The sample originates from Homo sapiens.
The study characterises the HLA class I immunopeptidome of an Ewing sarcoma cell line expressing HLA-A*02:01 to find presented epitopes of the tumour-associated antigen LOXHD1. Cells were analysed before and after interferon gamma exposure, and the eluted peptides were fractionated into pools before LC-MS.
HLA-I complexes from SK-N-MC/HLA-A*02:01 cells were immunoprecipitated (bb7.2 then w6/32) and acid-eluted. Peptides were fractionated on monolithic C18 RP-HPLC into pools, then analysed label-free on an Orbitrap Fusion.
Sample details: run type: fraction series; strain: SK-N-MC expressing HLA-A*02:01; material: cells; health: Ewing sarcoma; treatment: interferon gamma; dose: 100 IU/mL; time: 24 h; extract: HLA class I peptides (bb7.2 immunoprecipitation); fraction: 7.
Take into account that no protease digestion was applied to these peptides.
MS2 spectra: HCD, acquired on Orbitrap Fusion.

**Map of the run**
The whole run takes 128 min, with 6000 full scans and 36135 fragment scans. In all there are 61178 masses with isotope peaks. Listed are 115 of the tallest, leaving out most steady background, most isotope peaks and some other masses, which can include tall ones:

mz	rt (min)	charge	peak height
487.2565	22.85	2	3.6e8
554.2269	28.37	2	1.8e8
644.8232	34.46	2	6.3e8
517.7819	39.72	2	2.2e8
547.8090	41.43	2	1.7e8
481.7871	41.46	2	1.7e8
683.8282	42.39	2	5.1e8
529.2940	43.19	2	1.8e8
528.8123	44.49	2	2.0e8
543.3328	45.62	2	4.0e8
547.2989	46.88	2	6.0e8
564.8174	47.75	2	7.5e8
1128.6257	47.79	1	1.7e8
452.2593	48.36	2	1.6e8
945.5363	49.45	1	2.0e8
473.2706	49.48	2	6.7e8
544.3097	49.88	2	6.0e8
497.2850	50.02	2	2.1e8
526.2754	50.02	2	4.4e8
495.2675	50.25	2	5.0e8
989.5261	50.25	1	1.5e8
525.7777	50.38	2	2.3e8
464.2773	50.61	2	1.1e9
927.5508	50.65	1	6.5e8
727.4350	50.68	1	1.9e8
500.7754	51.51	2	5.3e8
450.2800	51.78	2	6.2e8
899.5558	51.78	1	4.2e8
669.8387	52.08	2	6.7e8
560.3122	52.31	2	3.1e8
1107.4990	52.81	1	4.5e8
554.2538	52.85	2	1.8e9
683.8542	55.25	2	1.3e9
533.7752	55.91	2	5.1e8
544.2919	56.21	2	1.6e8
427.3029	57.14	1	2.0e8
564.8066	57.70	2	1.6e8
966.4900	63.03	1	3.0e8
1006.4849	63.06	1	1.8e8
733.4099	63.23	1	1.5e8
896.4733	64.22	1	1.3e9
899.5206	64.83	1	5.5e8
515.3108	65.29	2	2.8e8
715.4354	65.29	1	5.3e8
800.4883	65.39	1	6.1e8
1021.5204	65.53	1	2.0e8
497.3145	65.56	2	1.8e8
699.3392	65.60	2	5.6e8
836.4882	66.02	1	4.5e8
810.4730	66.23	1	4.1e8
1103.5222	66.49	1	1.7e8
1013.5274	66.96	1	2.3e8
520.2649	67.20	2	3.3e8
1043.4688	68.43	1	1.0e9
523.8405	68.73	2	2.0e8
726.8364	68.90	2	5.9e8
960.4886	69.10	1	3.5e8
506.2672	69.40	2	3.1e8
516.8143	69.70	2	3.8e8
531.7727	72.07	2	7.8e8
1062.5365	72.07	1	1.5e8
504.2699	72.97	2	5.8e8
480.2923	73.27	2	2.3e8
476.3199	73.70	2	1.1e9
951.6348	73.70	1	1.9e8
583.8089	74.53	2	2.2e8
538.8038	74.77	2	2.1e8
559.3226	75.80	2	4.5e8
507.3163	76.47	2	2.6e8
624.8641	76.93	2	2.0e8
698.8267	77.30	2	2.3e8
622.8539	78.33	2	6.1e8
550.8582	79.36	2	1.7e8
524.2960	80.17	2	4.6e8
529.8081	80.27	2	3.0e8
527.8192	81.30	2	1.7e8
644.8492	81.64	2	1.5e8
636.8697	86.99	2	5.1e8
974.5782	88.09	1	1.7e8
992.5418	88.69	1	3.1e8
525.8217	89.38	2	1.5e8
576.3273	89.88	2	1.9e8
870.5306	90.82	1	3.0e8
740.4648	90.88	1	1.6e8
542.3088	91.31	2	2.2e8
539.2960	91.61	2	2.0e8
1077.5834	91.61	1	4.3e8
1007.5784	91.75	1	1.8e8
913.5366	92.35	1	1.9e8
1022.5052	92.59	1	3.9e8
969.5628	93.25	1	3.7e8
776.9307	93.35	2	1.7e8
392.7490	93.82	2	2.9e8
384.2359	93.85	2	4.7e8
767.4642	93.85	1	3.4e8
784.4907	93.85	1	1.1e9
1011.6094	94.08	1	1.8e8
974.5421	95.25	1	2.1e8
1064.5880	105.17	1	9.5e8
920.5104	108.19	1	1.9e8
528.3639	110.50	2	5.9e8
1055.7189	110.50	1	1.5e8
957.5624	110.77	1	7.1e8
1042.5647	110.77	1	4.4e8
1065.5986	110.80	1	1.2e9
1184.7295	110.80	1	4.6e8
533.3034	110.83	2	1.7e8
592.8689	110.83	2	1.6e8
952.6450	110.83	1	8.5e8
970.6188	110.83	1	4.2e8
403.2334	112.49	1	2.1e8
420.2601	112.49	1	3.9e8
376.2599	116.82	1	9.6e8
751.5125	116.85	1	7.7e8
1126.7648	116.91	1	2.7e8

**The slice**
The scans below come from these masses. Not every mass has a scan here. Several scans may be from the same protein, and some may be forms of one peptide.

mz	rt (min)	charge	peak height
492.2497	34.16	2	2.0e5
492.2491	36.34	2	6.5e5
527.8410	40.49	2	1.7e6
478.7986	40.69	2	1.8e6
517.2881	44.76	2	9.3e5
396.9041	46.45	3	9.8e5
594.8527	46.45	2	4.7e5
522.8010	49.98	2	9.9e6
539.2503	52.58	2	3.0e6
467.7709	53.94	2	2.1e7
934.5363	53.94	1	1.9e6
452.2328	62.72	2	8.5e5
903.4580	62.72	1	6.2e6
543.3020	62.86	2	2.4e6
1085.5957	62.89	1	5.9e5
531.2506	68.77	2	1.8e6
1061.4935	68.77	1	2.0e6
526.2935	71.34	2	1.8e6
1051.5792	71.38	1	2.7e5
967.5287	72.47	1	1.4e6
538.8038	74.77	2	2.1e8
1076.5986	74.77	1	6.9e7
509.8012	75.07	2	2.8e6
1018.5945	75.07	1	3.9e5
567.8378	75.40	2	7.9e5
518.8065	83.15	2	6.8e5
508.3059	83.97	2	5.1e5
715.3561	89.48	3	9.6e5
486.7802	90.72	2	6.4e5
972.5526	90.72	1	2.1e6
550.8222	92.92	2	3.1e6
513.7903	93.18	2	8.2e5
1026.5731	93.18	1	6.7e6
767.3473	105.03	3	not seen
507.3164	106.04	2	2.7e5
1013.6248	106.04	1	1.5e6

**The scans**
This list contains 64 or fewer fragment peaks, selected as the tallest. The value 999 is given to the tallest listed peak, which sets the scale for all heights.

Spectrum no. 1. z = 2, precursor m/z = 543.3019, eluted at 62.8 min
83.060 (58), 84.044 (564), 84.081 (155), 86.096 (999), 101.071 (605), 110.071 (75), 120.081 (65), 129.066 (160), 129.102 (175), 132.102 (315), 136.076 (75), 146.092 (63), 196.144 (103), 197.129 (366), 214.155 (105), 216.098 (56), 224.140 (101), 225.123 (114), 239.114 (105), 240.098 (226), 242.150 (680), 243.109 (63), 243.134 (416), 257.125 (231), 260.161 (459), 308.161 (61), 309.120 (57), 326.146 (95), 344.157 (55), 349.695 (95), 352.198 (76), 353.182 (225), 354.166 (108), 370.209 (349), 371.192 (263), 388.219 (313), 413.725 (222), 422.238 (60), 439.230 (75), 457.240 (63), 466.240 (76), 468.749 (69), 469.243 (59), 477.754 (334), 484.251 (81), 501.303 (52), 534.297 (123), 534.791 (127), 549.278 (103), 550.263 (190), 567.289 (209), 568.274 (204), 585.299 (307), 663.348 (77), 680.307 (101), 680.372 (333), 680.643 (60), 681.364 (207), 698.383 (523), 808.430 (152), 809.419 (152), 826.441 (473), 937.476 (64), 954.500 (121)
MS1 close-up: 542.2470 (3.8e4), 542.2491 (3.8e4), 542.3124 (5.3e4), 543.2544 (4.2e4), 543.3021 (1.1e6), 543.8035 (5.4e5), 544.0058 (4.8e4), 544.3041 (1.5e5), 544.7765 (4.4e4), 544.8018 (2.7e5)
Interpreted peaks:
132.10  y1 +L
260.16  y2 +Q
388.22  y3 +Q
501.30  y4 +I
242.15  b2 +QL
370.21  b3 +Q
484.25  b4 +N
585.30  b5 +T
698.38  b6 +I
826.44  b7 +Q
954.50  b8 +Q
243.13  y2-17
371.19  y3-17
224.14  b2-18
225.12  b2-17
352.20  b3-18
353.18  b3-17
466.24  b4-18
567.29  b5-18
568.27  b5-17
680.37  b6-18
808.43  b7-18
809.42  b7-17
937.48  b8-17
101.07  a1
214.16  a2
534.30  precursor-18(2+)
534.79  precursor-17(2+)
216.10  internal-NT
243.11  internal-QN
257.13  internal-QQ
326.15  internal-QNT-18
344.16  internal-QNT
457.24  internal-LQNT
84.04  Q-17 immonium
86.10  L/I immonium
Match: QLQNTIQQL [almost certain]
From: Nuclear factor of activated T-cells 5 (NFAT5, O94916)

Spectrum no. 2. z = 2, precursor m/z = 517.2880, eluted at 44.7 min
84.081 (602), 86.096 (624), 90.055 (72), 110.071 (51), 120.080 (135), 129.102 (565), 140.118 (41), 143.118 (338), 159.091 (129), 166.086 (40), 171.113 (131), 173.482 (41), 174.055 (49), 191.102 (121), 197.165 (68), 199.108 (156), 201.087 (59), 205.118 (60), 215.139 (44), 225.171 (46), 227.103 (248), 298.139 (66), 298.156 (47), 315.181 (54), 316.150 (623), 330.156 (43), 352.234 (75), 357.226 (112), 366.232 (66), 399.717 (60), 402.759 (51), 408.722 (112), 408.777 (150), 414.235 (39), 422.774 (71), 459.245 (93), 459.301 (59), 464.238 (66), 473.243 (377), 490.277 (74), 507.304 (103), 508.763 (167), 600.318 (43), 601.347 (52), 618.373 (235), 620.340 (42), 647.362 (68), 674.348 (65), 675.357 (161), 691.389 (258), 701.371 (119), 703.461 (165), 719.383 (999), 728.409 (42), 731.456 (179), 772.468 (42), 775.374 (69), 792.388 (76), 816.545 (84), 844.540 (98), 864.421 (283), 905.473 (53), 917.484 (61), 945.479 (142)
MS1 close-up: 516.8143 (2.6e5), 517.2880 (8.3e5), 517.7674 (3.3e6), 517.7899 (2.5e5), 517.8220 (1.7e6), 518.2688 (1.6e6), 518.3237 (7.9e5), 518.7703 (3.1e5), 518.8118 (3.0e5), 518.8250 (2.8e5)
Interpreted peaks:
205.12  y2 +SV
620.34  y5 +WKT
792.39  y7 +GD
905.47  y8 +L
414.24  b4
600.32  b5 +W
728.41  b6 +K
199.11  b4-17(2+)
84.08  K-17 immonium
86.10  L/I immonium
159.09  W immonium
Match: KLGDWKTSV [highly likely]
From: Ciliogenesis and planar polarity effector 1 (CPLANE1, Q9H799)
Probable second peptide in the scan: RLYGKIITA/2 at m/z 517.82, with y1 90.06, y2 191.10, b4 490.28, b5 618.37, b6 731.46, b7 844.54

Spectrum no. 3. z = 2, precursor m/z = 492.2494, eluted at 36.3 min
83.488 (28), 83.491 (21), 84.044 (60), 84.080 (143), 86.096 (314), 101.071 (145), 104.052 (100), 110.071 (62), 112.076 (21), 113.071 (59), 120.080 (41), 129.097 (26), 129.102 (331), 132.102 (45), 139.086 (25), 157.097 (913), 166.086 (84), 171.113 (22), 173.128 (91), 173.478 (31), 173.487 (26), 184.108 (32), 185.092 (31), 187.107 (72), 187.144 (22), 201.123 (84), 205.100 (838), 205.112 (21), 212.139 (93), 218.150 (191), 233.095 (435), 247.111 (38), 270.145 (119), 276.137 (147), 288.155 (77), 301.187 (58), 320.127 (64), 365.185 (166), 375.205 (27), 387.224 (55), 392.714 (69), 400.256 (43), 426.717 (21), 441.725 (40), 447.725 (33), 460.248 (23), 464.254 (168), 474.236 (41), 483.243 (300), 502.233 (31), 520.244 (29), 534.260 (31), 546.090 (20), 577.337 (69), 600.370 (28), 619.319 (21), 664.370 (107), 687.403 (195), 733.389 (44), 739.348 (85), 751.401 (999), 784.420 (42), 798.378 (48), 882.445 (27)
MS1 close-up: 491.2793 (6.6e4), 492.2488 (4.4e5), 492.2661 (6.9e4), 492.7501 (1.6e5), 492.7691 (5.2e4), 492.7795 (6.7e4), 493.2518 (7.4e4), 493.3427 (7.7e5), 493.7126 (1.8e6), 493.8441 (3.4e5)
Interpreted peaks:
218.15  y2 +KA
365.19  y3 +M[Oxidation]
464.25  y4 +V
577.34  y5 +I
664.37  y6 +S
751.40  y7 +S
882.45  y8 +M
441.73  y8(2+)
233.10  b2 +TM
320.13  b3 +S
520.24  b5 +SI
447.73  b8(2+) +VM[Oxidation]K
201.12  y2-17
301.19  y3-64
400.26  y4-64
600.37  y6-64
687.40  y7-64
733.39  y7-18
502.23  b5-18
205.10  a2
460.25  precursor-64(2+)
483.24  precursor-18(2+)
247.11  internal-VM[Oxidation]
270.15  internal-SSI-18
276.14  internal-M[Oxidation]K
288.16  internal-SSI
375.21  internal-VM[Oxidation]K
387.22  internal-SSIV
84.08  K-17 immonium
86.10  L/I immonium
104.05  M immonium
Match: TMSSIVM[Oxidation]KA [almost certain]
From: Lysophosphatidylcholine acyltransferase 1 (LPCAT1, Q8NF37)

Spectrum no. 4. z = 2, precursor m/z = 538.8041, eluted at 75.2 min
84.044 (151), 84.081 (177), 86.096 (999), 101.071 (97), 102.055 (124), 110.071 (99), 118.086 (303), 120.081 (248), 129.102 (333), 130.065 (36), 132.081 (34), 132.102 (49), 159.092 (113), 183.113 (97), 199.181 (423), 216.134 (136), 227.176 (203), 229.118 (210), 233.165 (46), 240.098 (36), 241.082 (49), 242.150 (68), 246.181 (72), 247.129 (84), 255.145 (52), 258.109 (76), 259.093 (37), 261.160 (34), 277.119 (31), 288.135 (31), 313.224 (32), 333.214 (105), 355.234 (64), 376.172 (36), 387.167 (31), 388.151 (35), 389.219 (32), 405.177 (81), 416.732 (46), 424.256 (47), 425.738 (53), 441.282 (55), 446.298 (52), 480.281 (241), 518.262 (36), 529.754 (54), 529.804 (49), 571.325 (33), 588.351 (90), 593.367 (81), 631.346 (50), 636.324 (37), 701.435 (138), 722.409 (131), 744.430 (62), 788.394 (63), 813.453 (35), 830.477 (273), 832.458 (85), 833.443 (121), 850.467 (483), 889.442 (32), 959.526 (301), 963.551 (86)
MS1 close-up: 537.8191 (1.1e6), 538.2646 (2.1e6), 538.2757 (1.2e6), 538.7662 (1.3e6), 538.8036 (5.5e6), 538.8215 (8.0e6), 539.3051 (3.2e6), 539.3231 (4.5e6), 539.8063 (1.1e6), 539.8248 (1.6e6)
Interpreted peaks:
118.09  y1 +V
247.13  y2 +E
376.17  y3 +E
636.32  y5 +FL
313.22  b3 +KAL
441.28  b4 +Q
588.35  b5 +F
701.44  b6 +L
830.48  b7 +E
959.53  b8 +E
229.12  y2-18
183.11  b2-17
424.26  b4-17
571.33  b5-17
813.45  b7-17
233.17  internal-FL-28
241.08  internal-EE-18
242.15  internal-LQ
259.09  internal-EE
261.16  internal-FL
389.22  internal-LQF
518.26  internal-QFLE
84.04  E-18 immonium
84.08  K-17 immonium
86.10  L/I immonium
101.07  Q immonium
102.06  E immonium
120.08  F immonium
Match: KALQFLEEV [almost certain]
From: T-complex protein 1 subunit zeta (CCT6A, P40227)
Probable second peptide in the scan: IIQEFLSKV/2 at m/z 538.82, with b2 227.18, y2 246.18, y3 333.21, b3 355.23, y4 446.30, y5 593.37, b5 631.35, y6 722.41, b6 744.43, y7 850.47, y8 963.55

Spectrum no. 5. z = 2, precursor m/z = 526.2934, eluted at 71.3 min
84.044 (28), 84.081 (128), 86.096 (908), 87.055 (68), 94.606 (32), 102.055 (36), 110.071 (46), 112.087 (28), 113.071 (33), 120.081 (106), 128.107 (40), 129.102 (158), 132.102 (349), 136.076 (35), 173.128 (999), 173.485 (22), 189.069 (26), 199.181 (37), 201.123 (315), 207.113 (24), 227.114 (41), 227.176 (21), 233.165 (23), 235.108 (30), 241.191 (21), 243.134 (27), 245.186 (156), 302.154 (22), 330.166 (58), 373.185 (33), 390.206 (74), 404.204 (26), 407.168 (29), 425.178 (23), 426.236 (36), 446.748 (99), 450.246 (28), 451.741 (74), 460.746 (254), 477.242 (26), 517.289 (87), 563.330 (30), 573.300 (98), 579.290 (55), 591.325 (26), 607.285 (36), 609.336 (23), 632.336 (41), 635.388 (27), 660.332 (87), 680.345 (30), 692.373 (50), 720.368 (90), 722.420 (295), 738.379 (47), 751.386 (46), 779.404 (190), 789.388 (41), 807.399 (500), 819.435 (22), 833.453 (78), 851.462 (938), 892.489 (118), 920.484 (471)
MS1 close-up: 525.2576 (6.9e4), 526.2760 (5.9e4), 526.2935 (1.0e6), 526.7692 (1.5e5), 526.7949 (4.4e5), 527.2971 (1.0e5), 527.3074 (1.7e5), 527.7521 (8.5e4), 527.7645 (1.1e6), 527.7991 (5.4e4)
Interpreted peaks:
132.10  y1 +L
245.19  y2 +L
635.39  y5 +RSF
722.42  y6 +S
851.46  y7 +E
426.24  y7(2+)
201.12  b2 +SL
330.17  b3 +E
573.30  b5 +SR
660.33  b6 +S
807.40  b7 +F
404.20  b7(2+)
920.48  b8 +L
460.75  b8(2+)
227.18  y2-18
833.45  y7-18
789.39  b7-18
451.74  b8-18(2+)
173.13  a2
632.34  a6
779.40  a7
892.49  a8
517.29  precursor-18(2+)
207.11  internal-SF-28
235.11  internal-SF
243.13  internal-LE
373.19  internal-ESR
84.04  E-18 immonium
86.10  L/I immonium
102.06  E immonium
112.09  R-17 immonium
120.08  F immonium
Match: SLESRSFLL [almost certain]
From: Small ribosomal subunit protein mS39 (PTCD3, Q96EY7)

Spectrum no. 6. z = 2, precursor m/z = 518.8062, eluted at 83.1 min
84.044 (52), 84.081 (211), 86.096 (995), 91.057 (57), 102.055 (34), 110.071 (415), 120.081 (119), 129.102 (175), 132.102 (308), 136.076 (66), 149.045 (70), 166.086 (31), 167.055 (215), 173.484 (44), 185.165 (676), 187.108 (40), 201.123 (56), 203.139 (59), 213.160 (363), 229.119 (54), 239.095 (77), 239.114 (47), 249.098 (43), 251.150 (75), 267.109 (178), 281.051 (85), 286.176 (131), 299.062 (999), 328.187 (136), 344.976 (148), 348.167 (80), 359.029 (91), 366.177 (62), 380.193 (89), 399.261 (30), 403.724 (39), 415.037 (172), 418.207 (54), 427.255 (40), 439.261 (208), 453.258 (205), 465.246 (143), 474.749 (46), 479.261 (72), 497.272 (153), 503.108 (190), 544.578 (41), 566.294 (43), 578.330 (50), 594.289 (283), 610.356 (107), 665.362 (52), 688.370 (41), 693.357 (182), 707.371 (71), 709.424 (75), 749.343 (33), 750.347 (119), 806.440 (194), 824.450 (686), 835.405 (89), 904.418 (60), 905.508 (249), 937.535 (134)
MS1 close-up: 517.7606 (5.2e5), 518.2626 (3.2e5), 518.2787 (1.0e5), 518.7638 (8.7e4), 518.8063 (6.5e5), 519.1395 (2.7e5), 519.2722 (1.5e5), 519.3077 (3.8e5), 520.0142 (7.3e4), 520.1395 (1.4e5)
Interpreted peaks:
132.10  y1 +L
497.27  y4 +HEV
610.36  y5 +I
709.42  y6 +V
824.45  y7 +D
937.54  y8 +L
213.16  b2 +VL
328.19  b3 +D
427.26  b4 +V
806.44  b7 +IHE
403.72  b7(2+)
905.51  b8 +V
453.26  b8(2+)
479.26  y4-18
185.17  a2
399.26  a4
201.12  internal-LD-28
229.12  internal-LD
239.11  internal-HE-28
249.10  internal-HE-18
251.15  internal-IH
267.11  internal-HE
348.17  internal-HEV-18
366.18  internal-HEV
380.19  internal-IHE
465.25  internal-DVIH
84.04  E-18 immonium
86.10  L/I immonium
102.06  E immonium
110.07  H immonium
Match: VLDVIHEVL [almost certain]
From: Triple functional domain protein (TRIO, O75962)

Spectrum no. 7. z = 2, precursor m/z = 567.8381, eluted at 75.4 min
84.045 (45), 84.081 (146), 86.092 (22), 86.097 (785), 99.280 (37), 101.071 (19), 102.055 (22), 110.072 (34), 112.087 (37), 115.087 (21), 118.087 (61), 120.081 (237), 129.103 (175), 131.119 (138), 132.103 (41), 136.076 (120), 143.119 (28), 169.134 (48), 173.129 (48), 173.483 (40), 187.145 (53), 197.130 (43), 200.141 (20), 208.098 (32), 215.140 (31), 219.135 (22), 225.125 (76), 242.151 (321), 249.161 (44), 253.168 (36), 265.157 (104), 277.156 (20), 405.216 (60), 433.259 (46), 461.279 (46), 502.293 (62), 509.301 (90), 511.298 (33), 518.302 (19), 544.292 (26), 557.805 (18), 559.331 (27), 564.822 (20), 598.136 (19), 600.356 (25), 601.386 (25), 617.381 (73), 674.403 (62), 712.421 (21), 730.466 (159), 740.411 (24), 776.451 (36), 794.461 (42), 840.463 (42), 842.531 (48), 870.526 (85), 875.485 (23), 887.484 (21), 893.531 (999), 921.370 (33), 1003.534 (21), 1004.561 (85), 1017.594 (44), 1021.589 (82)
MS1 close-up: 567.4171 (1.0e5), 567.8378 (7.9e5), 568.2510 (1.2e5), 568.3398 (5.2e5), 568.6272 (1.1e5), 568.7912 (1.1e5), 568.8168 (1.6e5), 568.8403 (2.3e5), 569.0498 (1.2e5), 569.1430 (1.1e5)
Interpreted peaks:
118.09  y1 +V
265.16  y2 +F
461.28  y4 +PV
617.38  y5 +R
730.47  y6 +I
893.53  y7 +Y
1021.59  y8 +Q
511.30  y8(2+)
242.15  b2 +IQ
405.22  b3 +Y
518.30  b4 +I
674.40  b5 +R
870.53  b7 +PV
1017.59  b8 +F
509.30  b8(2+)
600.36  y5-17
1004.56  y8-17
225.13  b2-17
842.53  a7
559.33  precursor-17(2+)
169.13  internal-PV-28
197.13  internal-PV
249.16  internal-YI-28
277.16  internal-YI
433.26  internal-YIR
84.05  Q-17 immonium
86.10  L/I immonium
101.07  Q immonium
112.09  R-17 immonium
120.08  F immonium
136.08  Y immonium
Match: IQYIRPVFV [almost certain]
From: Lysophosphatidylcholine acyltransferase 1 (LPCAT1, Q8NF37)

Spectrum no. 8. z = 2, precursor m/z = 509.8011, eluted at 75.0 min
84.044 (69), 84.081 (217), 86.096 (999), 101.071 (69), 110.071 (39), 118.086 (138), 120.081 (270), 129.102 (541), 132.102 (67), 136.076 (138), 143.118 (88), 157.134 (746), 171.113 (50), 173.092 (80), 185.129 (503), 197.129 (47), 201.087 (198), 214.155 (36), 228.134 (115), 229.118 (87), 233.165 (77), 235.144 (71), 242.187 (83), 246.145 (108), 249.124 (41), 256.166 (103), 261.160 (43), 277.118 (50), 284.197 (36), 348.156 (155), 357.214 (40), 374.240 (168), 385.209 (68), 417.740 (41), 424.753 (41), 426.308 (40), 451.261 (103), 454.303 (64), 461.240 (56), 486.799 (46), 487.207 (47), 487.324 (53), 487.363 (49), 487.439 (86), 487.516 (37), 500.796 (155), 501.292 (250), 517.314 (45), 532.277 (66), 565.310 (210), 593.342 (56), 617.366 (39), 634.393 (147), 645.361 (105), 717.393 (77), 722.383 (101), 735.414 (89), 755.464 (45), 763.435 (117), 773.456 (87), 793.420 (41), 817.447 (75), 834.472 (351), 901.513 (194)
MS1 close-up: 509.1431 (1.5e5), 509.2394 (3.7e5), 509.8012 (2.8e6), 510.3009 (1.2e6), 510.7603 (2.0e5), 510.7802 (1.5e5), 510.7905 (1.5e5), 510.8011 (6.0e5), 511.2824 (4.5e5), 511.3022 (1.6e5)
Interpreted peaks:
118.09  y1 +V
246.15  y2 +Q
374.24  y3 +K
487.32  y4 +L
634.39  y5 +F
763.44  y6 +E
834.47  y7 +A
417.74  y7(2+)
185.13  b2 +LA
256.17  b3 +A
385.21  b4 +E
532.28  b5 +F
645.36  b6 +L
773.46  b7 +K
901.51  b8 +Q
451.26  b8(2+)
228.13  y2-18
229.12  y2-17
357.21  y3-17
617.37  y5-17
817.45  y7-17
157.13  a2
500.80  precursor-18(2+)
501.29  precursor-17(2+)
173.09  internal-AE-28
201.09  internal-AE
233.17  internal-FL-28
242.19  internal-LK
249.12  internal-EF-28
261.16  internal-FL
277.12  internal-EF
348.16  internal-AEF
461.24  internal-AEFL
517.31  internal-FLKQ
84.04  E-18 immonium
84.08  K-17 immonium
86.10  L/I immonium
101.07  Q immonium
120.08  F immonium
Match: LAAEFLKQV [almost certain]
From: T-complex protein 1 subunit eta (CCT7, Q99832)

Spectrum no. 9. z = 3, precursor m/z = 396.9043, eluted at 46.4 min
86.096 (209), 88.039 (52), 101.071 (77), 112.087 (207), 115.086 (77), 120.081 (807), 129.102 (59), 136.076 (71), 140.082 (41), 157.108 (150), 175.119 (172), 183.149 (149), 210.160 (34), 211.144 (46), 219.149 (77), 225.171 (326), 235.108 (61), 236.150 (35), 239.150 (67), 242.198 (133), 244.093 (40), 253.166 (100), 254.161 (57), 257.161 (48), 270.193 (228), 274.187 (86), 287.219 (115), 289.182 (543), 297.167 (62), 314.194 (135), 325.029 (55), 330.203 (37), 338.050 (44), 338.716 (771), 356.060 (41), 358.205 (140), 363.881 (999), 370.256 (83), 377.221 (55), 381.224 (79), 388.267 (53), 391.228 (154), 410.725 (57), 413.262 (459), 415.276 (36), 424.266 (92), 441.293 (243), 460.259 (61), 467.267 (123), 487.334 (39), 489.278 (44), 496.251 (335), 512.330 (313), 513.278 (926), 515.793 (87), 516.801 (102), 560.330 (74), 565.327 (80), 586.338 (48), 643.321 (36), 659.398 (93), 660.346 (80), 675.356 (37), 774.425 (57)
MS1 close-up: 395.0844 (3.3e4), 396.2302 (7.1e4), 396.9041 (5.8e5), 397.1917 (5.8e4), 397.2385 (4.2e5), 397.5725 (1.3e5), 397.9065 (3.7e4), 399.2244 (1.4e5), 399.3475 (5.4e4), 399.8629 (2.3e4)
Interpreted peaks:
274.19  y2 +RV
338.72  y5(2+) +FVR
460.26  y7(2+) +QD
516.80  y8(2+) +I
270.19  b2 +RI
513.28  b4 +QD
660.35  b5 +F
257.16  y2-17
413.26  y3-17
512.33  y4-17
659.40  y5-17
330.20  y5-17(2+)
774.43  y6-17
253.17  b2-17
381.22  b3-17
496.25  b4-17
643.32  b5-17
242.20  a2
370.26  a3
391.23  precursor-17(3+)
244.09  internal-QD
86.10  L/I immonium
88.04  D immonium
101.07  Q immonium
112.09  R-17 immonium
120.08  F immonium
Match: RIQDFVRRV [almost certain]
From: Triple functional domain protein (TRIO, O75962) (or a close relative)

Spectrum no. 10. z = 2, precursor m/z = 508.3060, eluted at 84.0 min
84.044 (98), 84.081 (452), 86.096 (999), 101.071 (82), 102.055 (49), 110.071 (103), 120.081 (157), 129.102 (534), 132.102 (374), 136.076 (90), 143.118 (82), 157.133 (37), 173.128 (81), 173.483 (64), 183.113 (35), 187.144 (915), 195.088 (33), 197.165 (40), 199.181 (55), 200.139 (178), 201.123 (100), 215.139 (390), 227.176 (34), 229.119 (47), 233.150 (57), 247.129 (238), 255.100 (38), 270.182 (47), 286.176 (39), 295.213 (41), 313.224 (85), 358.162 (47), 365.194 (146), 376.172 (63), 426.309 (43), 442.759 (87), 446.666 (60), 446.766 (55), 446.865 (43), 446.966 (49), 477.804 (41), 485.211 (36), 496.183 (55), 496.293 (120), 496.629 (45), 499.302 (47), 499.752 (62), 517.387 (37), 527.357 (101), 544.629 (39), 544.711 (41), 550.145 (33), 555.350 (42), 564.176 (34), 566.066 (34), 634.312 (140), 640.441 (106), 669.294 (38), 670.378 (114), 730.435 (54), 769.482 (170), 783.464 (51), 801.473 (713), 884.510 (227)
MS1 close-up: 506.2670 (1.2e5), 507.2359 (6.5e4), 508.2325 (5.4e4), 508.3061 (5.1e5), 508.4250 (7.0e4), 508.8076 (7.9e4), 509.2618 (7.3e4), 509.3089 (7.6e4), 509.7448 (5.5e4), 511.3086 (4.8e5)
Interpreted peaks:
132.10  y1 +L
247.13  y2 +D
376.17  y3 +E
730.44  y6 +KII
801.47  y7 +A
215.14  b2 +TL
286.18  b3 +A
527.36  b5 +KI
640.44  b6 +I
769.48  b7 +E
884.51  b8 +D
442.76  b8(2+)
229.12  y2-18
358.16  y3-18
783.46  y7-18
187.14  a2
499.30  precursor-18(2+)
199.18  internal-II-28
200.14  internal-AK
227.18  internal-II
313.22  internal-LAK
426.31  internal-LAKI
84.04  E-18 immonium
84.08  K-17 immonium
86.10  L/I immonium
102.06  E immonium
Match: TLAKIIEDL [almost certain]
From: Small subunit processome component 20 homolog (UTP20, O75691)

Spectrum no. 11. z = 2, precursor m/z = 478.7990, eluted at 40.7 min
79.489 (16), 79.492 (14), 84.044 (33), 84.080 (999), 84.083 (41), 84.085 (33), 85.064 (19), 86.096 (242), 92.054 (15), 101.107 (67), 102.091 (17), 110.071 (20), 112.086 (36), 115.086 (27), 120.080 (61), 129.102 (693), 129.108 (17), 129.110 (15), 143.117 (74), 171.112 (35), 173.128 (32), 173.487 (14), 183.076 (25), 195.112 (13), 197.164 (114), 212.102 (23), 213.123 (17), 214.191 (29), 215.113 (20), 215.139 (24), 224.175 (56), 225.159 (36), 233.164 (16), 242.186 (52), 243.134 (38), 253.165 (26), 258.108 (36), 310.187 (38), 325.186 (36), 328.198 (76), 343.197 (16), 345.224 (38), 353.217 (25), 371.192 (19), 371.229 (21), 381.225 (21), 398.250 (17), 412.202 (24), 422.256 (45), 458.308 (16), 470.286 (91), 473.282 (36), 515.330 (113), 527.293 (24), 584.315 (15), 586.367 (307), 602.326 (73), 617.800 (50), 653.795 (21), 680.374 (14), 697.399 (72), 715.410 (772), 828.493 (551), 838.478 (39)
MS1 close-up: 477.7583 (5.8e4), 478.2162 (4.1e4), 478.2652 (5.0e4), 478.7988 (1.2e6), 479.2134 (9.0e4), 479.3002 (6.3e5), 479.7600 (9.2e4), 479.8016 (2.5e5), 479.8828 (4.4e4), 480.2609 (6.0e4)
Interpreted peaks:
345.22  y3 +RGI
458.31  y4 +I
515.33  y5 +G
586.37  y6 +A
715.41  y7 +E
828.49  y8 +L
242.19  b2 +KL
371.23  b3 +E
171.11  y2-18
328.20  y3-17
697.40  y7-18
224.18  b2-18
225.16  b2-17
353.22  b3-18
213.12  b4-17(2+)
101.11  a1
214.19  a2
470.29  precursor-17(2+)
215.14  internal-LE-28
243.13  internal-LE
258.11  internal-EAG
371.19  internal-LEAG
398.25  internal-AGIR
84.04  E-18 immonium
84.08  K-17 immonium
86.10  L/I immonium
112.09  R-17 immonium
Match: KLEAGIRGI [almost certain]
From: ATP-dependent RNA helicase A (DHX9, Q08211)

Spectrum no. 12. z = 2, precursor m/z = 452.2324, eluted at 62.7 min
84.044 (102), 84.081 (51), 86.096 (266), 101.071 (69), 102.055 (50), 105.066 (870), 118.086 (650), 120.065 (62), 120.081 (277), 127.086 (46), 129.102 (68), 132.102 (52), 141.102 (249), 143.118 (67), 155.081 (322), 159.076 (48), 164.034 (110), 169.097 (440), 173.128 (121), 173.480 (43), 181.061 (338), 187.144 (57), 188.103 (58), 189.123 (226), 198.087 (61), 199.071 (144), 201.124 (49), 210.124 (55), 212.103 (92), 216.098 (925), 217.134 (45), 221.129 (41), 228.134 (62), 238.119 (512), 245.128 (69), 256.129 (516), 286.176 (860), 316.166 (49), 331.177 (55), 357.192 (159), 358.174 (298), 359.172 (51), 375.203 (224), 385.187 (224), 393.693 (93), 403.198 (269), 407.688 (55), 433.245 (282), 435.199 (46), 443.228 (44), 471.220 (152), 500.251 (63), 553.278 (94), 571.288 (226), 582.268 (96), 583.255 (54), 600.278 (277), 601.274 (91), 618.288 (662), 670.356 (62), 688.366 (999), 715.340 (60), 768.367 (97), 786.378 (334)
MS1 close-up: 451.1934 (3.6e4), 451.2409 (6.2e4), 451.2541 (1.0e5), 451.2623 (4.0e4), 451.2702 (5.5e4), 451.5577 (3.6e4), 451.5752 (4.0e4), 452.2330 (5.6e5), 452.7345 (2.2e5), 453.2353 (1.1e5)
Interpreted peaks:
118.09  y1 +V
189.12  y2 +A
286.18  y3 +P
433.25  y4 +F
688.37  y7 +PGT
216.10  b2 +SQ
471.22  b5 +PGT
618.29  b6 +F
715.34  b7 +P
786.38  b8 +A
670.36  y7-18
198.09  b2-18
199.07  b2-17
600.28  b6-18
768.37  b8-18
188.10  a2
443.23  precursor-18(2+)
127.09  internal-PG-28
141.10  internal-PA-28
155.08  internal-PG
159.08  internal-GT
169.10  internal-PA
217.13  internal-FP-28
238.12  internal-PGT-18
245.13  internal-FP
256.13  internal-PGT
316.17  internal-FPA
403.20  internal-PGTF
500.25  internal-PGTFP
571.29  internal-PGTFPA
84.04  Q-17 immonium
101.07  Q immonium
120.08  F immonium
Match: SQPGTFPAV [almost certain]
From: Nuclear factor of activated T-cells 5 (NFAT5, O94916)

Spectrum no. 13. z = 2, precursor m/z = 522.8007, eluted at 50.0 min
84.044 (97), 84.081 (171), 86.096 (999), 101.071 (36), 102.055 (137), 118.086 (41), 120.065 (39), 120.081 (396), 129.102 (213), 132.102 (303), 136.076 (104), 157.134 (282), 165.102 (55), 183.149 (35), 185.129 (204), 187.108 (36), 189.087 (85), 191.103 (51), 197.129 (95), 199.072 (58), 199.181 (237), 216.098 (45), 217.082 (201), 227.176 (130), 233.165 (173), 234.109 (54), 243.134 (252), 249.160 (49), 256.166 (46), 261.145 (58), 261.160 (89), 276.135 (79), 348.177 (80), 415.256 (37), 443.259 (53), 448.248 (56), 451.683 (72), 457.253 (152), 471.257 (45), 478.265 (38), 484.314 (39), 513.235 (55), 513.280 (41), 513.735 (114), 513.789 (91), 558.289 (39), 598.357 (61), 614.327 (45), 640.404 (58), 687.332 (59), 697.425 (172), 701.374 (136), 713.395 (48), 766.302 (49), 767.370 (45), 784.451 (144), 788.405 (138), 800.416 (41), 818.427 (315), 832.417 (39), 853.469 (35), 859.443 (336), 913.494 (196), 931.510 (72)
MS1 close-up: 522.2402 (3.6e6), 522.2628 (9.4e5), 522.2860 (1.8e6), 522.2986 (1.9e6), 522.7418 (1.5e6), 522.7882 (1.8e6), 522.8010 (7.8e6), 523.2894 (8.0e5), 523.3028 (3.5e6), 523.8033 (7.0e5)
Interpreted peaks:
132.10  y1 +L
261.15  y2 +E
348.18  y3 +S
818.43  y7
931.51  y8 +L
227.18  b2 +LL
484.31  b4 +KE
598.36  b5 +N
697.43  b6 +V
784.45  b7 +S
913.49  b8 +E
457.25  b8(2+)
243.13  y2-18
800.42  y7-18
448.25  b8-18(2+)
199.18  a2
187.11  internal-VS
189.09  internal-SE-28
199.07  internal-SE-18
217.08  internal-SE
471.26  internal-KENV
84.04  E-18 immonium
84.08  K-17 immonium
86.10  L/I immonium
102.06  E immonium
Match: LLKENVSEL [almost certain]
From: Probable tRNA methyltransferase 9B (TRMT9B, Q9P272)

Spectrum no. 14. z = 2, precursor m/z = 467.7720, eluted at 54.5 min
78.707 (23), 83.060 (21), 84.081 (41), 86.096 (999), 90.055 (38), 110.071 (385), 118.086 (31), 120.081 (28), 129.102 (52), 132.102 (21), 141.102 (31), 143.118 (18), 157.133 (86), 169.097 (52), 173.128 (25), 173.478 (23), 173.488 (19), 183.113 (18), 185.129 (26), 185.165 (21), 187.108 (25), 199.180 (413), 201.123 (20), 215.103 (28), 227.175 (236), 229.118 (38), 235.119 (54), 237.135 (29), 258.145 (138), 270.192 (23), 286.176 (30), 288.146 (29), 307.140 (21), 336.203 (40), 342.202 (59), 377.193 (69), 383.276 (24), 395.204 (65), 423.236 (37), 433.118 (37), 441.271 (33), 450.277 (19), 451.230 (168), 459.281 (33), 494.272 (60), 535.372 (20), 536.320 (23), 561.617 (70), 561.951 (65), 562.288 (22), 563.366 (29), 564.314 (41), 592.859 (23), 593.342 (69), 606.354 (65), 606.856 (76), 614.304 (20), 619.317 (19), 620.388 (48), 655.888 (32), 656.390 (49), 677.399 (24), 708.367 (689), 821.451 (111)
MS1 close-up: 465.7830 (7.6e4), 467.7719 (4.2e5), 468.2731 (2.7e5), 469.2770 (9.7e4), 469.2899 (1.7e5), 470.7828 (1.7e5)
Interpreted peaks:
90.06  y1 +A
258.15  y3 +PA
395.20  y4 +H
494.27  y5 +V
593.34  y6 +V
708.37  y7 +D
821.45  y8 +L
227.18  b2 +LL
342.20  b3 +D
441.27  b4 +V
677.40  b6 +VH
377.19  y4-18
199.18  a2
141.10  internal-PA-28
169.10  internal-PA
187.11  internal-DV-28
201.12  internal-LD-28
215.10  internal-DV
229.12  internal-LD
235.12  internal-HP
237.14  internal-VH
336.20  internal-VVH
451.23  internal-DVVH
86.10  L/I immonium
110.07  H immonium
Match: LLDVVHPAA [almost certain]
From: T-complex protein 1 subunit eta (CCT7, Q99832)

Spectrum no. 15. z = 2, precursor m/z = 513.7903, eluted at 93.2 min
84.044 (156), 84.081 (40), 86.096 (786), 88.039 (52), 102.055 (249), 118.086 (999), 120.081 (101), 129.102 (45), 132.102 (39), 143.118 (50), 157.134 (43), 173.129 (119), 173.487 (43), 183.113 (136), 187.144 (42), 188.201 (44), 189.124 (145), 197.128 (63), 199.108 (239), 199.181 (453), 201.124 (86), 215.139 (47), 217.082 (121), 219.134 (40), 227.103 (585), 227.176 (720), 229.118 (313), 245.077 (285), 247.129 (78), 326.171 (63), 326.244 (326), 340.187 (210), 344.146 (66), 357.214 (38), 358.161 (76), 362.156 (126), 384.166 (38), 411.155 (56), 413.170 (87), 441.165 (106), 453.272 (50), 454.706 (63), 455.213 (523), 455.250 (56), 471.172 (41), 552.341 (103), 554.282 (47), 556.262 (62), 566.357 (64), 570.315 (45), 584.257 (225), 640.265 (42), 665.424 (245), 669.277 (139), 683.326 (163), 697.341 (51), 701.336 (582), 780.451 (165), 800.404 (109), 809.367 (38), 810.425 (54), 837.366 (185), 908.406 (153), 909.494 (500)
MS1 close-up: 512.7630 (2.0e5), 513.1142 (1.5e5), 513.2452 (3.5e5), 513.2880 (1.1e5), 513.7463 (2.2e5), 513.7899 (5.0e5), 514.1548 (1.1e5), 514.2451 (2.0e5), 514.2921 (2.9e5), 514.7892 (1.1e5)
Interpreted peaks:
118.09  y1 +V
247.13  y2 +E
362.16  y3 +D
701.34  y6 +PEI
800.40  y7 +V
227.18  b2 +LL
326.24  b3 +V
552.34  b5 +PE
665.42  b6 +I
780.45  b7 +D
909.49  b8 +E
229.12  y2-18
344.15  y3-18
683.33  y6-18
199.18  a2
197.13  internal-VP
199.11  internal-PE-28
217.08  internal-DE-28
227.10  internal-PE
245.08  internal-DE
326.17  internal-VPE
340.19  internal-PEI
358.16  internal-EID
455.21  internal-PEID
584.26  internal-PEIDE
84.04  E-18 immonium
86.10  L/I immonium
88.04  D immonium
102.06  E immonium
Match: LLVPEIDEV [almost certain]
From: Small subunit processome component 20 homolog (UTP20, O75691)

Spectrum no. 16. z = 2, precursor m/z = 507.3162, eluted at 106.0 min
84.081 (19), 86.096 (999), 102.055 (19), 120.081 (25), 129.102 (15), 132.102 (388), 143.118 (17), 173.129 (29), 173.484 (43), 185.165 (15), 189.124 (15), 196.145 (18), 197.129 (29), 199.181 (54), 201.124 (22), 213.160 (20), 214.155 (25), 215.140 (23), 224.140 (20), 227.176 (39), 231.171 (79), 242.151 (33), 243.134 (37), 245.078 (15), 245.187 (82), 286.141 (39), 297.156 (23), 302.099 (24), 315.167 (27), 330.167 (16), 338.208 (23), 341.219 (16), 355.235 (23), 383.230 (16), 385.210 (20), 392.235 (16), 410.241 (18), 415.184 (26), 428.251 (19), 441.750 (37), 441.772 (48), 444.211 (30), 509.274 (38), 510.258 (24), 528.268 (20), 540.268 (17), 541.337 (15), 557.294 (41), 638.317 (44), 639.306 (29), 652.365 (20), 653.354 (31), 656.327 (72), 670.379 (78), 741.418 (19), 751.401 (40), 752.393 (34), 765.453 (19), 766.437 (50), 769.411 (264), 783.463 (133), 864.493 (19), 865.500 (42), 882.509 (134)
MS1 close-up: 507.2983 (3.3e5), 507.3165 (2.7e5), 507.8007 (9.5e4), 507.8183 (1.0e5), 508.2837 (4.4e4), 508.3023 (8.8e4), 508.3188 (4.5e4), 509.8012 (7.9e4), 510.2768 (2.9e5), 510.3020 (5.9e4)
Interpreted peaks:
132.10  y1 +L
231.17  y2 +V
227.18  b2 +IL
341.22  b3 +N
428.25  b4 +S
541.34  b5 +L
670.38  b6 +E
783.46  b7 +I
213.16  y2-18
410.24  b4-18
652.37  b6-18
653.35  b6-17
765.45  b7-18
766.44  b7-17
865.50  b8-17
199.18  a2
173.13  internal-SL-28
201.12  internal-SL
215.14  internal-LE-28
243.13  internal-LE
297.16  internal-LNS-18
315.17  internal-LNS
330.17  internal-SLE
444.21  internal-NSLE
86.10  L/I immonium
102.06  E immonium
Match: ILNSLEIVL [almost certain]
From: Small subunit processome component 20 homolog (UTP20, O75691)

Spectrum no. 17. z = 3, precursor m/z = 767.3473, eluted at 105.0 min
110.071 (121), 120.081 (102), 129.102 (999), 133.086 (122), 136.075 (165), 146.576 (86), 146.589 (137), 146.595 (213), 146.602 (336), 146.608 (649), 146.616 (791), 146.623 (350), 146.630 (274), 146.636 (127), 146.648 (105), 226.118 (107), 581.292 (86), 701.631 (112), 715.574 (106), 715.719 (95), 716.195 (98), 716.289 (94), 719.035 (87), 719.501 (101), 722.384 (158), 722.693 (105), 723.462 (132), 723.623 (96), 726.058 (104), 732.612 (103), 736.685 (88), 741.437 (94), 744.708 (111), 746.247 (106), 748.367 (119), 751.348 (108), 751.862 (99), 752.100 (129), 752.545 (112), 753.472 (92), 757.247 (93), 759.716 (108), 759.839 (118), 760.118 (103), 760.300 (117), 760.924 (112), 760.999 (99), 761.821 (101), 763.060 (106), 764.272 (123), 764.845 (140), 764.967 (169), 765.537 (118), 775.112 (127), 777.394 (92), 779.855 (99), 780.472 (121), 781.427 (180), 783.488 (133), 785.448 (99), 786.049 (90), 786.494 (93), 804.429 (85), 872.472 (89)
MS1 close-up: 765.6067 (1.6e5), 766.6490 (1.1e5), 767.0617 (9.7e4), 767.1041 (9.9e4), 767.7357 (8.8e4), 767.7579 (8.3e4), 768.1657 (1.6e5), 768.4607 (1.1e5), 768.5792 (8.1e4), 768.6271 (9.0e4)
Interpreted peaks: -
Match: none found

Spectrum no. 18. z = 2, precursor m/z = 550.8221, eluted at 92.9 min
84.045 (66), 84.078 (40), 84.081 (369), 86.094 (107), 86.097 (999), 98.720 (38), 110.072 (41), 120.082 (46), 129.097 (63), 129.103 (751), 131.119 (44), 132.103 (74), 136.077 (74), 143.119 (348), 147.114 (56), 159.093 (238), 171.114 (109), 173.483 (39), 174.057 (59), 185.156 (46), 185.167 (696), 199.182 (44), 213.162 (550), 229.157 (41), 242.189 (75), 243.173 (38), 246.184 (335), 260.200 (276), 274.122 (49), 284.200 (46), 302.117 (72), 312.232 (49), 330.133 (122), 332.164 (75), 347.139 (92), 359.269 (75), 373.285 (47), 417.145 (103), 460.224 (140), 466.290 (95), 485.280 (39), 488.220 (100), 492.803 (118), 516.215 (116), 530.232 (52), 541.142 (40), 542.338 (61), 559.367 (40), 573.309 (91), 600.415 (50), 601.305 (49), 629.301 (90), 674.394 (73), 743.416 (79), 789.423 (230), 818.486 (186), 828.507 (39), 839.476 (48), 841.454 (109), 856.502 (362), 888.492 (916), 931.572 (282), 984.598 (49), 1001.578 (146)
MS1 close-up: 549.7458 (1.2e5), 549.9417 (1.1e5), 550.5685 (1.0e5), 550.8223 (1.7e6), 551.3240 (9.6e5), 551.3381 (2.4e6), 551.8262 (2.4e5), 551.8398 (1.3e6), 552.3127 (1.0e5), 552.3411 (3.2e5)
Interpreted peaks:
132.10  y1 +L
260.20  y2 +K
373.29  y3 +I
559.37  y4 +W
674.39  y5 +D
789.42  y6 +D
888.49  y7 +V
1001.58  y8 +L
213.16  b2 +VL
312.23  b3 +V
841.45  b7
485.28  b8(2+) +K
242.19  y2-18
243.17  y2-17
542.34  y4-17
185.17  a2
274.12  internal-DW-28
302.12  internal-DW
330.13  internal-VDD
417.15  internal-DDW
516.22  internal-VDDW
530.23  internal-DDWI
84.08  K-17 immonium
86.10  L/I immonium
159.09  W immonium
Match: VLVDDWIKL [almost certain]
From: ATP-dependent RNA helicase A (DHX9, Q08211)

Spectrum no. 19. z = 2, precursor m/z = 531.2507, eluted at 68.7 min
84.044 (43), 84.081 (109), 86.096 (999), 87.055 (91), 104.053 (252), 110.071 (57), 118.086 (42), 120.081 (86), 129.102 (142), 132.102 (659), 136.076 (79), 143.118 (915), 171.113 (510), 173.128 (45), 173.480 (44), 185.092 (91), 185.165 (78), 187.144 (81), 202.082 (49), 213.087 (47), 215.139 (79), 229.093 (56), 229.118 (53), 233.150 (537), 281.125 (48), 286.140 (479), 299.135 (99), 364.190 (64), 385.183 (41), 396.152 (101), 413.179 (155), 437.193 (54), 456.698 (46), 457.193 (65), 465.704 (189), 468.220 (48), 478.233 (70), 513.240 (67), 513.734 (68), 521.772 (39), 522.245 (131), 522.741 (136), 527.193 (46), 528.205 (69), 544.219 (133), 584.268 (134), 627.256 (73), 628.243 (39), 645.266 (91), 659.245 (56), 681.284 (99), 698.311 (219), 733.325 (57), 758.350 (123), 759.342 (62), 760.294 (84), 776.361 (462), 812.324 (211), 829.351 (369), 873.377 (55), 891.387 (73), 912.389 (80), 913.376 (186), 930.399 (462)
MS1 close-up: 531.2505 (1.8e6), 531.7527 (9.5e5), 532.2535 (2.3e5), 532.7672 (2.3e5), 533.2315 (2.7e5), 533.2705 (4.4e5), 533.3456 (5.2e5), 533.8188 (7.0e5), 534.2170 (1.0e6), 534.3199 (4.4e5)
Interpreted peaks:
132.10  y1 +L
233.15  y2 +T
364.19  y3 +M
478.23  y4 +N
776.36  y7 +PSN
891.39  y8 +D
171.11  b2 +GL
286.14  b3 +D
584.27  b6 +PSN
698.31  b7 +N
829.35  b8 +M
930.40  b9 +T
215.14  y2-18
758.35  y7-18
873.38  y8-18
681.28  b7-17
812.32  b8-17
912.39  b9-18
913.38  b9-17
143.12  a2
522.25  precursor-18(2+)
522.74  precursor-17(2+)
185.09  internal-PS
202.08  internal-SN
213.09  internal-DP
229.09  internal-NN
229.12  internal-LD
281.13  internal-PSN-18
299.14  internal-PSN
413.18  internal-PSNN
544.22  internal-PSNNM
645.27  internal-PSNNMT
86.10  L/I immonium
87.06  N immonium
104.05  M immonium
Match: GLDPSNNMTL [almost certain]
From: Nuclear factor of activated T-cells 5 (NFAT5, O94916)

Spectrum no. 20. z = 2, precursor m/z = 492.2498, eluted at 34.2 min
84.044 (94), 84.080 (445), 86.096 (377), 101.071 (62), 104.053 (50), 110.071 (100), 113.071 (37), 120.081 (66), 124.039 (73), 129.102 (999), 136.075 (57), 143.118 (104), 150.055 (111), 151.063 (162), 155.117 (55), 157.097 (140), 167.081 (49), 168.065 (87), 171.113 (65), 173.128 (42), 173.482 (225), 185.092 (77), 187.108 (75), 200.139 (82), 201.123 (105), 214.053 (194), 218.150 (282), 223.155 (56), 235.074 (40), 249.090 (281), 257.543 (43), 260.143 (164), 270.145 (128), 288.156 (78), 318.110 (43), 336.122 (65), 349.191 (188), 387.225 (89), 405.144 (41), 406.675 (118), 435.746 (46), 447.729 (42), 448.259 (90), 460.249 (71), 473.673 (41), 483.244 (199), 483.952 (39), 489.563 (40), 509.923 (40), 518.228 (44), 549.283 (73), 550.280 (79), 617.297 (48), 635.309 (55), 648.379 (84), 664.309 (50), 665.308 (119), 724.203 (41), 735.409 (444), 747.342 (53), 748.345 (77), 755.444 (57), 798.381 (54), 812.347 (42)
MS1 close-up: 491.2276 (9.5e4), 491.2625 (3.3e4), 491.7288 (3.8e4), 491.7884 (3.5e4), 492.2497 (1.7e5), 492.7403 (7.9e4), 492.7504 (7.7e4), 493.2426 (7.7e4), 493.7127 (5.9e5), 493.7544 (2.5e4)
Interpreted peaks:
218.15  y2 +KA
349.19  y3 +M
448.26  y4 +V
648.38  y6 +SI
735.41  y7 +S
249.09  b2 +TM[Oxidation]
336.12  b3 +S
635.31  b6 +SIV
447.73  b8(2+) +MK
200.14  y2-18
201.12  y2-17
185.09  b2-64
318.11  b3-18
405.14  b4-18
518.23  b5-18
617.30  b6-18
748.35  b7-18
460.25  precursor-64(2+)
483.24  precursor-18(2+)
270.15  internal-SSI-18
288.16  internal-SSI
387.23  internal-SSIV
84.08  K-17 immonium
86.10  L/I immonium
104.05  M immonium
Match: TM[Oxidation]SSIVMKA [almost certain]
From: Lysophosphatidylcholine acyltransferase 1 (LPCAT1, Q8NF37)

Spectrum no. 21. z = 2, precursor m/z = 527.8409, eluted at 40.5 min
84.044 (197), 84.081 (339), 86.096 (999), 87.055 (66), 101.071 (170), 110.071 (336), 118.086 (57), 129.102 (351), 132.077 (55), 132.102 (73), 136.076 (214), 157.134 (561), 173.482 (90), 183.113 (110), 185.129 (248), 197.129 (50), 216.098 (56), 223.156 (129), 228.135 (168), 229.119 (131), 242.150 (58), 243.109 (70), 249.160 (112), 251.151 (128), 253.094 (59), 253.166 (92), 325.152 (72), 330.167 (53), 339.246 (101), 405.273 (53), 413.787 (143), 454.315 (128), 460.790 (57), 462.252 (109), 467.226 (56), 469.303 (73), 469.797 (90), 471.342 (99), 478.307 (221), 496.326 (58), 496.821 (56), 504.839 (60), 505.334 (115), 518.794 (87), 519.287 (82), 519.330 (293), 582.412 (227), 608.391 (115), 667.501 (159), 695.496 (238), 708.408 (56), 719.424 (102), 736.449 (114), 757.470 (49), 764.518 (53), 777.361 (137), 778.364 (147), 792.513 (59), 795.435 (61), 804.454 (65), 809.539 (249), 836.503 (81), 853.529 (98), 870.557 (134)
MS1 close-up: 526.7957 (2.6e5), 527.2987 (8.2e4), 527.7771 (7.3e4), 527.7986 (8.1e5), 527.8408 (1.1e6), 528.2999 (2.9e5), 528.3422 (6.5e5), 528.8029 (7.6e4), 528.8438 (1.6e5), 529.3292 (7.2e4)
Interpreted peaks:
118.09  y1 +V
757.47  y6
870.56  y7 +L
185.13  b2 +AL
454.32  b4 +LR
582.41  b5 +K
695.50  b6 +I
809.54  b7 +N
405.27  b7(2+)
469.30  b8(2+) +Q
228.14  y2-18
229.12  y2-17
853.53  y7-17
339.25  b6-18(2+)
792.51  b7-17
460.79  b8-17(2+)
157.13  a2
667.50  a6
519.33  precursor-17(2+)
243.11  internal-NQ
84.04  Q-17 immonium
84.08  K-17 immonium
86.10  L/I immonium
87.06  N immonium
101.07  Q immonium
Match: ALLRKINQV [almost certain]
From: Glycosyltransferase 8 domain-containing protein 2 (GLT8D2, Q9H1C3)

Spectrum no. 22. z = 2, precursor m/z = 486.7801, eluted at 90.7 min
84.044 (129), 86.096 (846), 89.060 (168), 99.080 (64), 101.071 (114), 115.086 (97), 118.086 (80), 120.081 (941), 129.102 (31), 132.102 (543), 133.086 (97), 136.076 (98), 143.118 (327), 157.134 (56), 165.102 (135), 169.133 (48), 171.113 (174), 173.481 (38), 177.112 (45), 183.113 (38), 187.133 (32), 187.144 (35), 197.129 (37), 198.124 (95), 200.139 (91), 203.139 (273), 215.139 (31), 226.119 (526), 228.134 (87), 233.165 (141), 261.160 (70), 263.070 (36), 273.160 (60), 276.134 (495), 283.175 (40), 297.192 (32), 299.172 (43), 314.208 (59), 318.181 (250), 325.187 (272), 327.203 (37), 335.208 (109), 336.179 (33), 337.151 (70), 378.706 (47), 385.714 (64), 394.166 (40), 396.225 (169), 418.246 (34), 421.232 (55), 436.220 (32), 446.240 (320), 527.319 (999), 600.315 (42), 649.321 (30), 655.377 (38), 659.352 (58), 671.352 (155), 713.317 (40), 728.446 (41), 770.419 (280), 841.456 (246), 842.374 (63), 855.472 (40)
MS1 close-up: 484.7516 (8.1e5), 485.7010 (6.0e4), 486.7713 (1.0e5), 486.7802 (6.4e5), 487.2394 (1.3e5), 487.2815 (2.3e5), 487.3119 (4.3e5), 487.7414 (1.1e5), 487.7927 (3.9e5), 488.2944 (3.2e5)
Interpreted peaks:
132.10  y1 +L
203.14  y2 +A
527.32  y5 +PQV
655.38  y6 +Q
171.11  b2 +GL
318.18  b3 +F
446.24  b4 +Q
671.35  b6 +PQ
770.42  b7 +V
841.46  b8 +A
143.12  a2
418.25  a4
198.12  internal-QP-28
200.14  internal-QV-28
226.12  internal-QP
228.13  internal-QV
233.17  internal-LF-28
261.16  internal-LF
276.13  internal-FQ
299.17  internal-QVA
325.19  internal-PQV
396.23  internal-PQVA
84.04  Q-17 immonium
86.10  L/I immonium
101.07  Q immonium
120.08  F immonium
Match: GLFQPQVAL [almost certain]
From: Nuclear factor of activated T-cells 5 (NFAT5, O94916)

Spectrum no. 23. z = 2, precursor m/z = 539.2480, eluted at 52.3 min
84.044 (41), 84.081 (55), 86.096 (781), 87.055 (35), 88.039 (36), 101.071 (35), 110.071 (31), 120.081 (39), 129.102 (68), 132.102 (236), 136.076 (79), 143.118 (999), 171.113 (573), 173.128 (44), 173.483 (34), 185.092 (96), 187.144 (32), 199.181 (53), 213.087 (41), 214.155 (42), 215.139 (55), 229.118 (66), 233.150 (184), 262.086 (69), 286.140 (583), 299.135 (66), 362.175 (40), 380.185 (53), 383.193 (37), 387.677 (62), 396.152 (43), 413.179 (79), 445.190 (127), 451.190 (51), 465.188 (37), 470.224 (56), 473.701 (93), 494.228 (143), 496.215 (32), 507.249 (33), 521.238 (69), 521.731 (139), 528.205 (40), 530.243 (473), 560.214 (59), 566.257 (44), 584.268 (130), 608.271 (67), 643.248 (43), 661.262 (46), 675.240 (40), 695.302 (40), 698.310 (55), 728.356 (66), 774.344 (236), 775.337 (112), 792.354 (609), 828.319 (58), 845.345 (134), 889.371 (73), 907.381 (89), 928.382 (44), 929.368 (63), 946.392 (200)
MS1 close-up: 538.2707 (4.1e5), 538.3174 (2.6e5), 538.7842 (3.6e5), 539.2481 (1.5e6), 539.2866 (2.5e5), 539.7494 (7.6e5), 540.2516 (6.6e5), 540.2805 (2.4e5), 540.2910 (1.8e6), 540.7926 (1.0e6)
Against scan 19, the neutral mass is about 15.99 Da heavier. Recurring here: scan 19's b2, b3, b6, b7, y1 and y2. Shifted by that mass: scan 19's b8 to 845.35, b9 to 946.39, y3 to 380.19, y4 to 494.23, y7 to 792.35.
Interpreted peaks:
132.10  y1 +L
233.15  y2 +T
380.19  y3 +M[Oxidation]
494.23  y4 +N
608.27  y5 +N
695.30  y6 +S
792.35  y7 +P
907.38  y8 +D
171.11  b2 +GL
286.14  b3 +D
383.19  b4 +P
470.22  b5 +S
584.27  b6 +N
698.31  b7 +N
845.35  b8 +M[Oxidation]
946.39  b9 +T
215.14  y2-18
362.18  y3-18
728.36  y7-64
774.34  y7-18
889.37  y8-18
566.26  b6-18
828.32  b8-17
928.38  b9-18
929.37  b9-17
143.12  a2
507.25  precursor-64(2+)
530.24  precursor-18(2+)
185.09  internal-PS
213.09  internal-DP
229.12  internal-LD
262.09  internal-NM[Oxidation]
299.14  internal-PSN
413.18  internal-PSNN
560.21  internal-PSNNM[Oxidation]
661.26  internal-PSNNM[Oxidation]T
86.10  L/I immonium
87.06  N immonium
88.04  D immonium
Match: GLDPSNNM[Oxidation]TL [almost certain]
From: Nuclear factor of activated T-cells 5 (NFAT5, O94916)

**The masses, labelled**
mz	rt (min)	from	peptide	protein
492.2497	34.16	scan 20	TM[Oxidation]SSIVMKA	LPCAT1
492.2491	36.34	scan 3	TMSSIVM[Oxidation]KA	LPCAT1
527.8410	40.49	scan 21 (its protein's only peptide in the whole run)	ALLRKINQV	GLT8D2 (rests on one peptide)
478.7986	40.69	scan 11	KLEAGIRGI	DHX9
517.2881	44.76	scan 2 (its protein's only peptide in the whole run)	KLGDWKTSV	CPLANE1 (rests on one peptide)
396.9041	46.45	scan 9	RIQDFVRRV	TRIO (or a close relative)
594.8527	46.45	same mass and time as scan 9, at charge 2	RIQDFVRRV	TRIO (or a close relative)
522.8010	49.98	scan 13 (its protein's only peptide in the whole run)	LLKENVSEL	TRMT9B (rests on one peptide)
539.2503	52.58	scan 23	GLDPSNNM[Oxidation]TL	NFAT5
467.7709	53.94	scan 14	LLDVVHPAA	CCT7
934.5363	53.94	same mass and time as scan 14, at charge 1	LLDVVHPAA	CCT7
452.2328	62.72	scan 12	SQPGTFPAV	NFAT5
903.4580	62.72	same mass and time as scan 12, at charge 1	SQPGTFPAV	NFAT5
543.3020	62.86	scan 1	QLQNTIQQL	NFAT5
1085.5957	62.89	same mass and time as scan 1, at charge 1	QLQNTIQQL	NFAT5
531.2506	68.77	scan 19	GLDPSNNMTL	NFAT5
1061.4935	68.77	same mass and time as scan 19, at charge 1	GLDPSNNMTL	NFAT5
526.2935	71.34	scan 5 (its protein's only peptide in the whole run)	SLESRSFLL	PTCD3 (rests on one peptide)
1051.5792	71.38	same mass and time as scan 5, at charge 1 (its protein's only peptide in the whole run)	SLESRSFLL	PTCD3 (rests on one peptide)
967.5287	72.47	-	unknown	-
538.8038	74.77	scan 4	KALQFLEEV	CCT6A
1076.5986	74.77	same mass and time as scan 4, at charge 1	KALQFLEEV	CCT6A
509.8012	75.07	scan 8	LAAEFLKQV	CCT7
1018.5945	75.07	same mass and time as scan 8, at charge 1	LAAEFLKQV	CCT7
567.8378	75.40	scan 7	IQYIRPVFV	LPCAT1
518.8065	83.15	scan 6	VLDVIHEVL	TRIO
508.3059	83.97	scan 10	TLAKIIEDL	UTP20
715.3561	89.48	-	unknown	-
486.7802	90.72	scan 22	GLFQPQVAL	NFAT5
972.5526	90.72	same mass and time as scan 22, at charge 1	GLFQPQVAL	NFAT5
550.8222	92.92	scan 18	VLVDDWIKL	DHX9
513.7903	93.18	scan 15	LLVPEIDEV	UTP20
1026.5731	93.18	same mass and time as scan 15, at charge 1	LLVPEIDEV	UTP20
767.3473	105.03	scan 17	unknown	-
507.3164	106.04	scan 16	ILNSLEIVL	UTP20
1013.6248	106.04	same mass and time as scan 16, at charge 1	ILNSLEIVL	UTP20

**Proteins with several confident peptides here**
- Scans 1, 12, 19, 22 and 23: 4 peptides of Nuclear factor of activated T-cells 5 (NFAT5, O94916). These scans cover residues 371-380, 684-692, 770-778 and 1207-1215 of its 1531 residues.
- Scans 3, 7 and 20: 2 peptides of Lysophosphatidylcholine acyltransferase 1 (LPCAT1, Q8NF37). These scans cover residues 147-155 and 167-175 of its 534 residues.
- Scans 6 and 9: 2 peptides of Triple functional domain protein (TRIO, O75962). These scans cover residues 537-545 and 655-663 of its 3097 residues. 1 of the peptides could also come from a close relative.
- Scans 8 and 14: 2 peptides of T-complex protein 1 subunit eta (CCT7, Q99832). These scans cover residues 68-76 and 100-108 of its 543 residues.
- Scans 10, 15 and 16: 3 peptides of Small subunit processome component 20 homolog (UTP20, O75691). These scans cover residues 1097-1105, 1868-1876 and 2236-2244 of its 2785 residues.
- Scans 11 and 18: 2 peptides of ATP-dependent RNA helicase A (DHX9, Q08211). These scans cover residues 497-505 and 1082-1090 of its 1270 residues.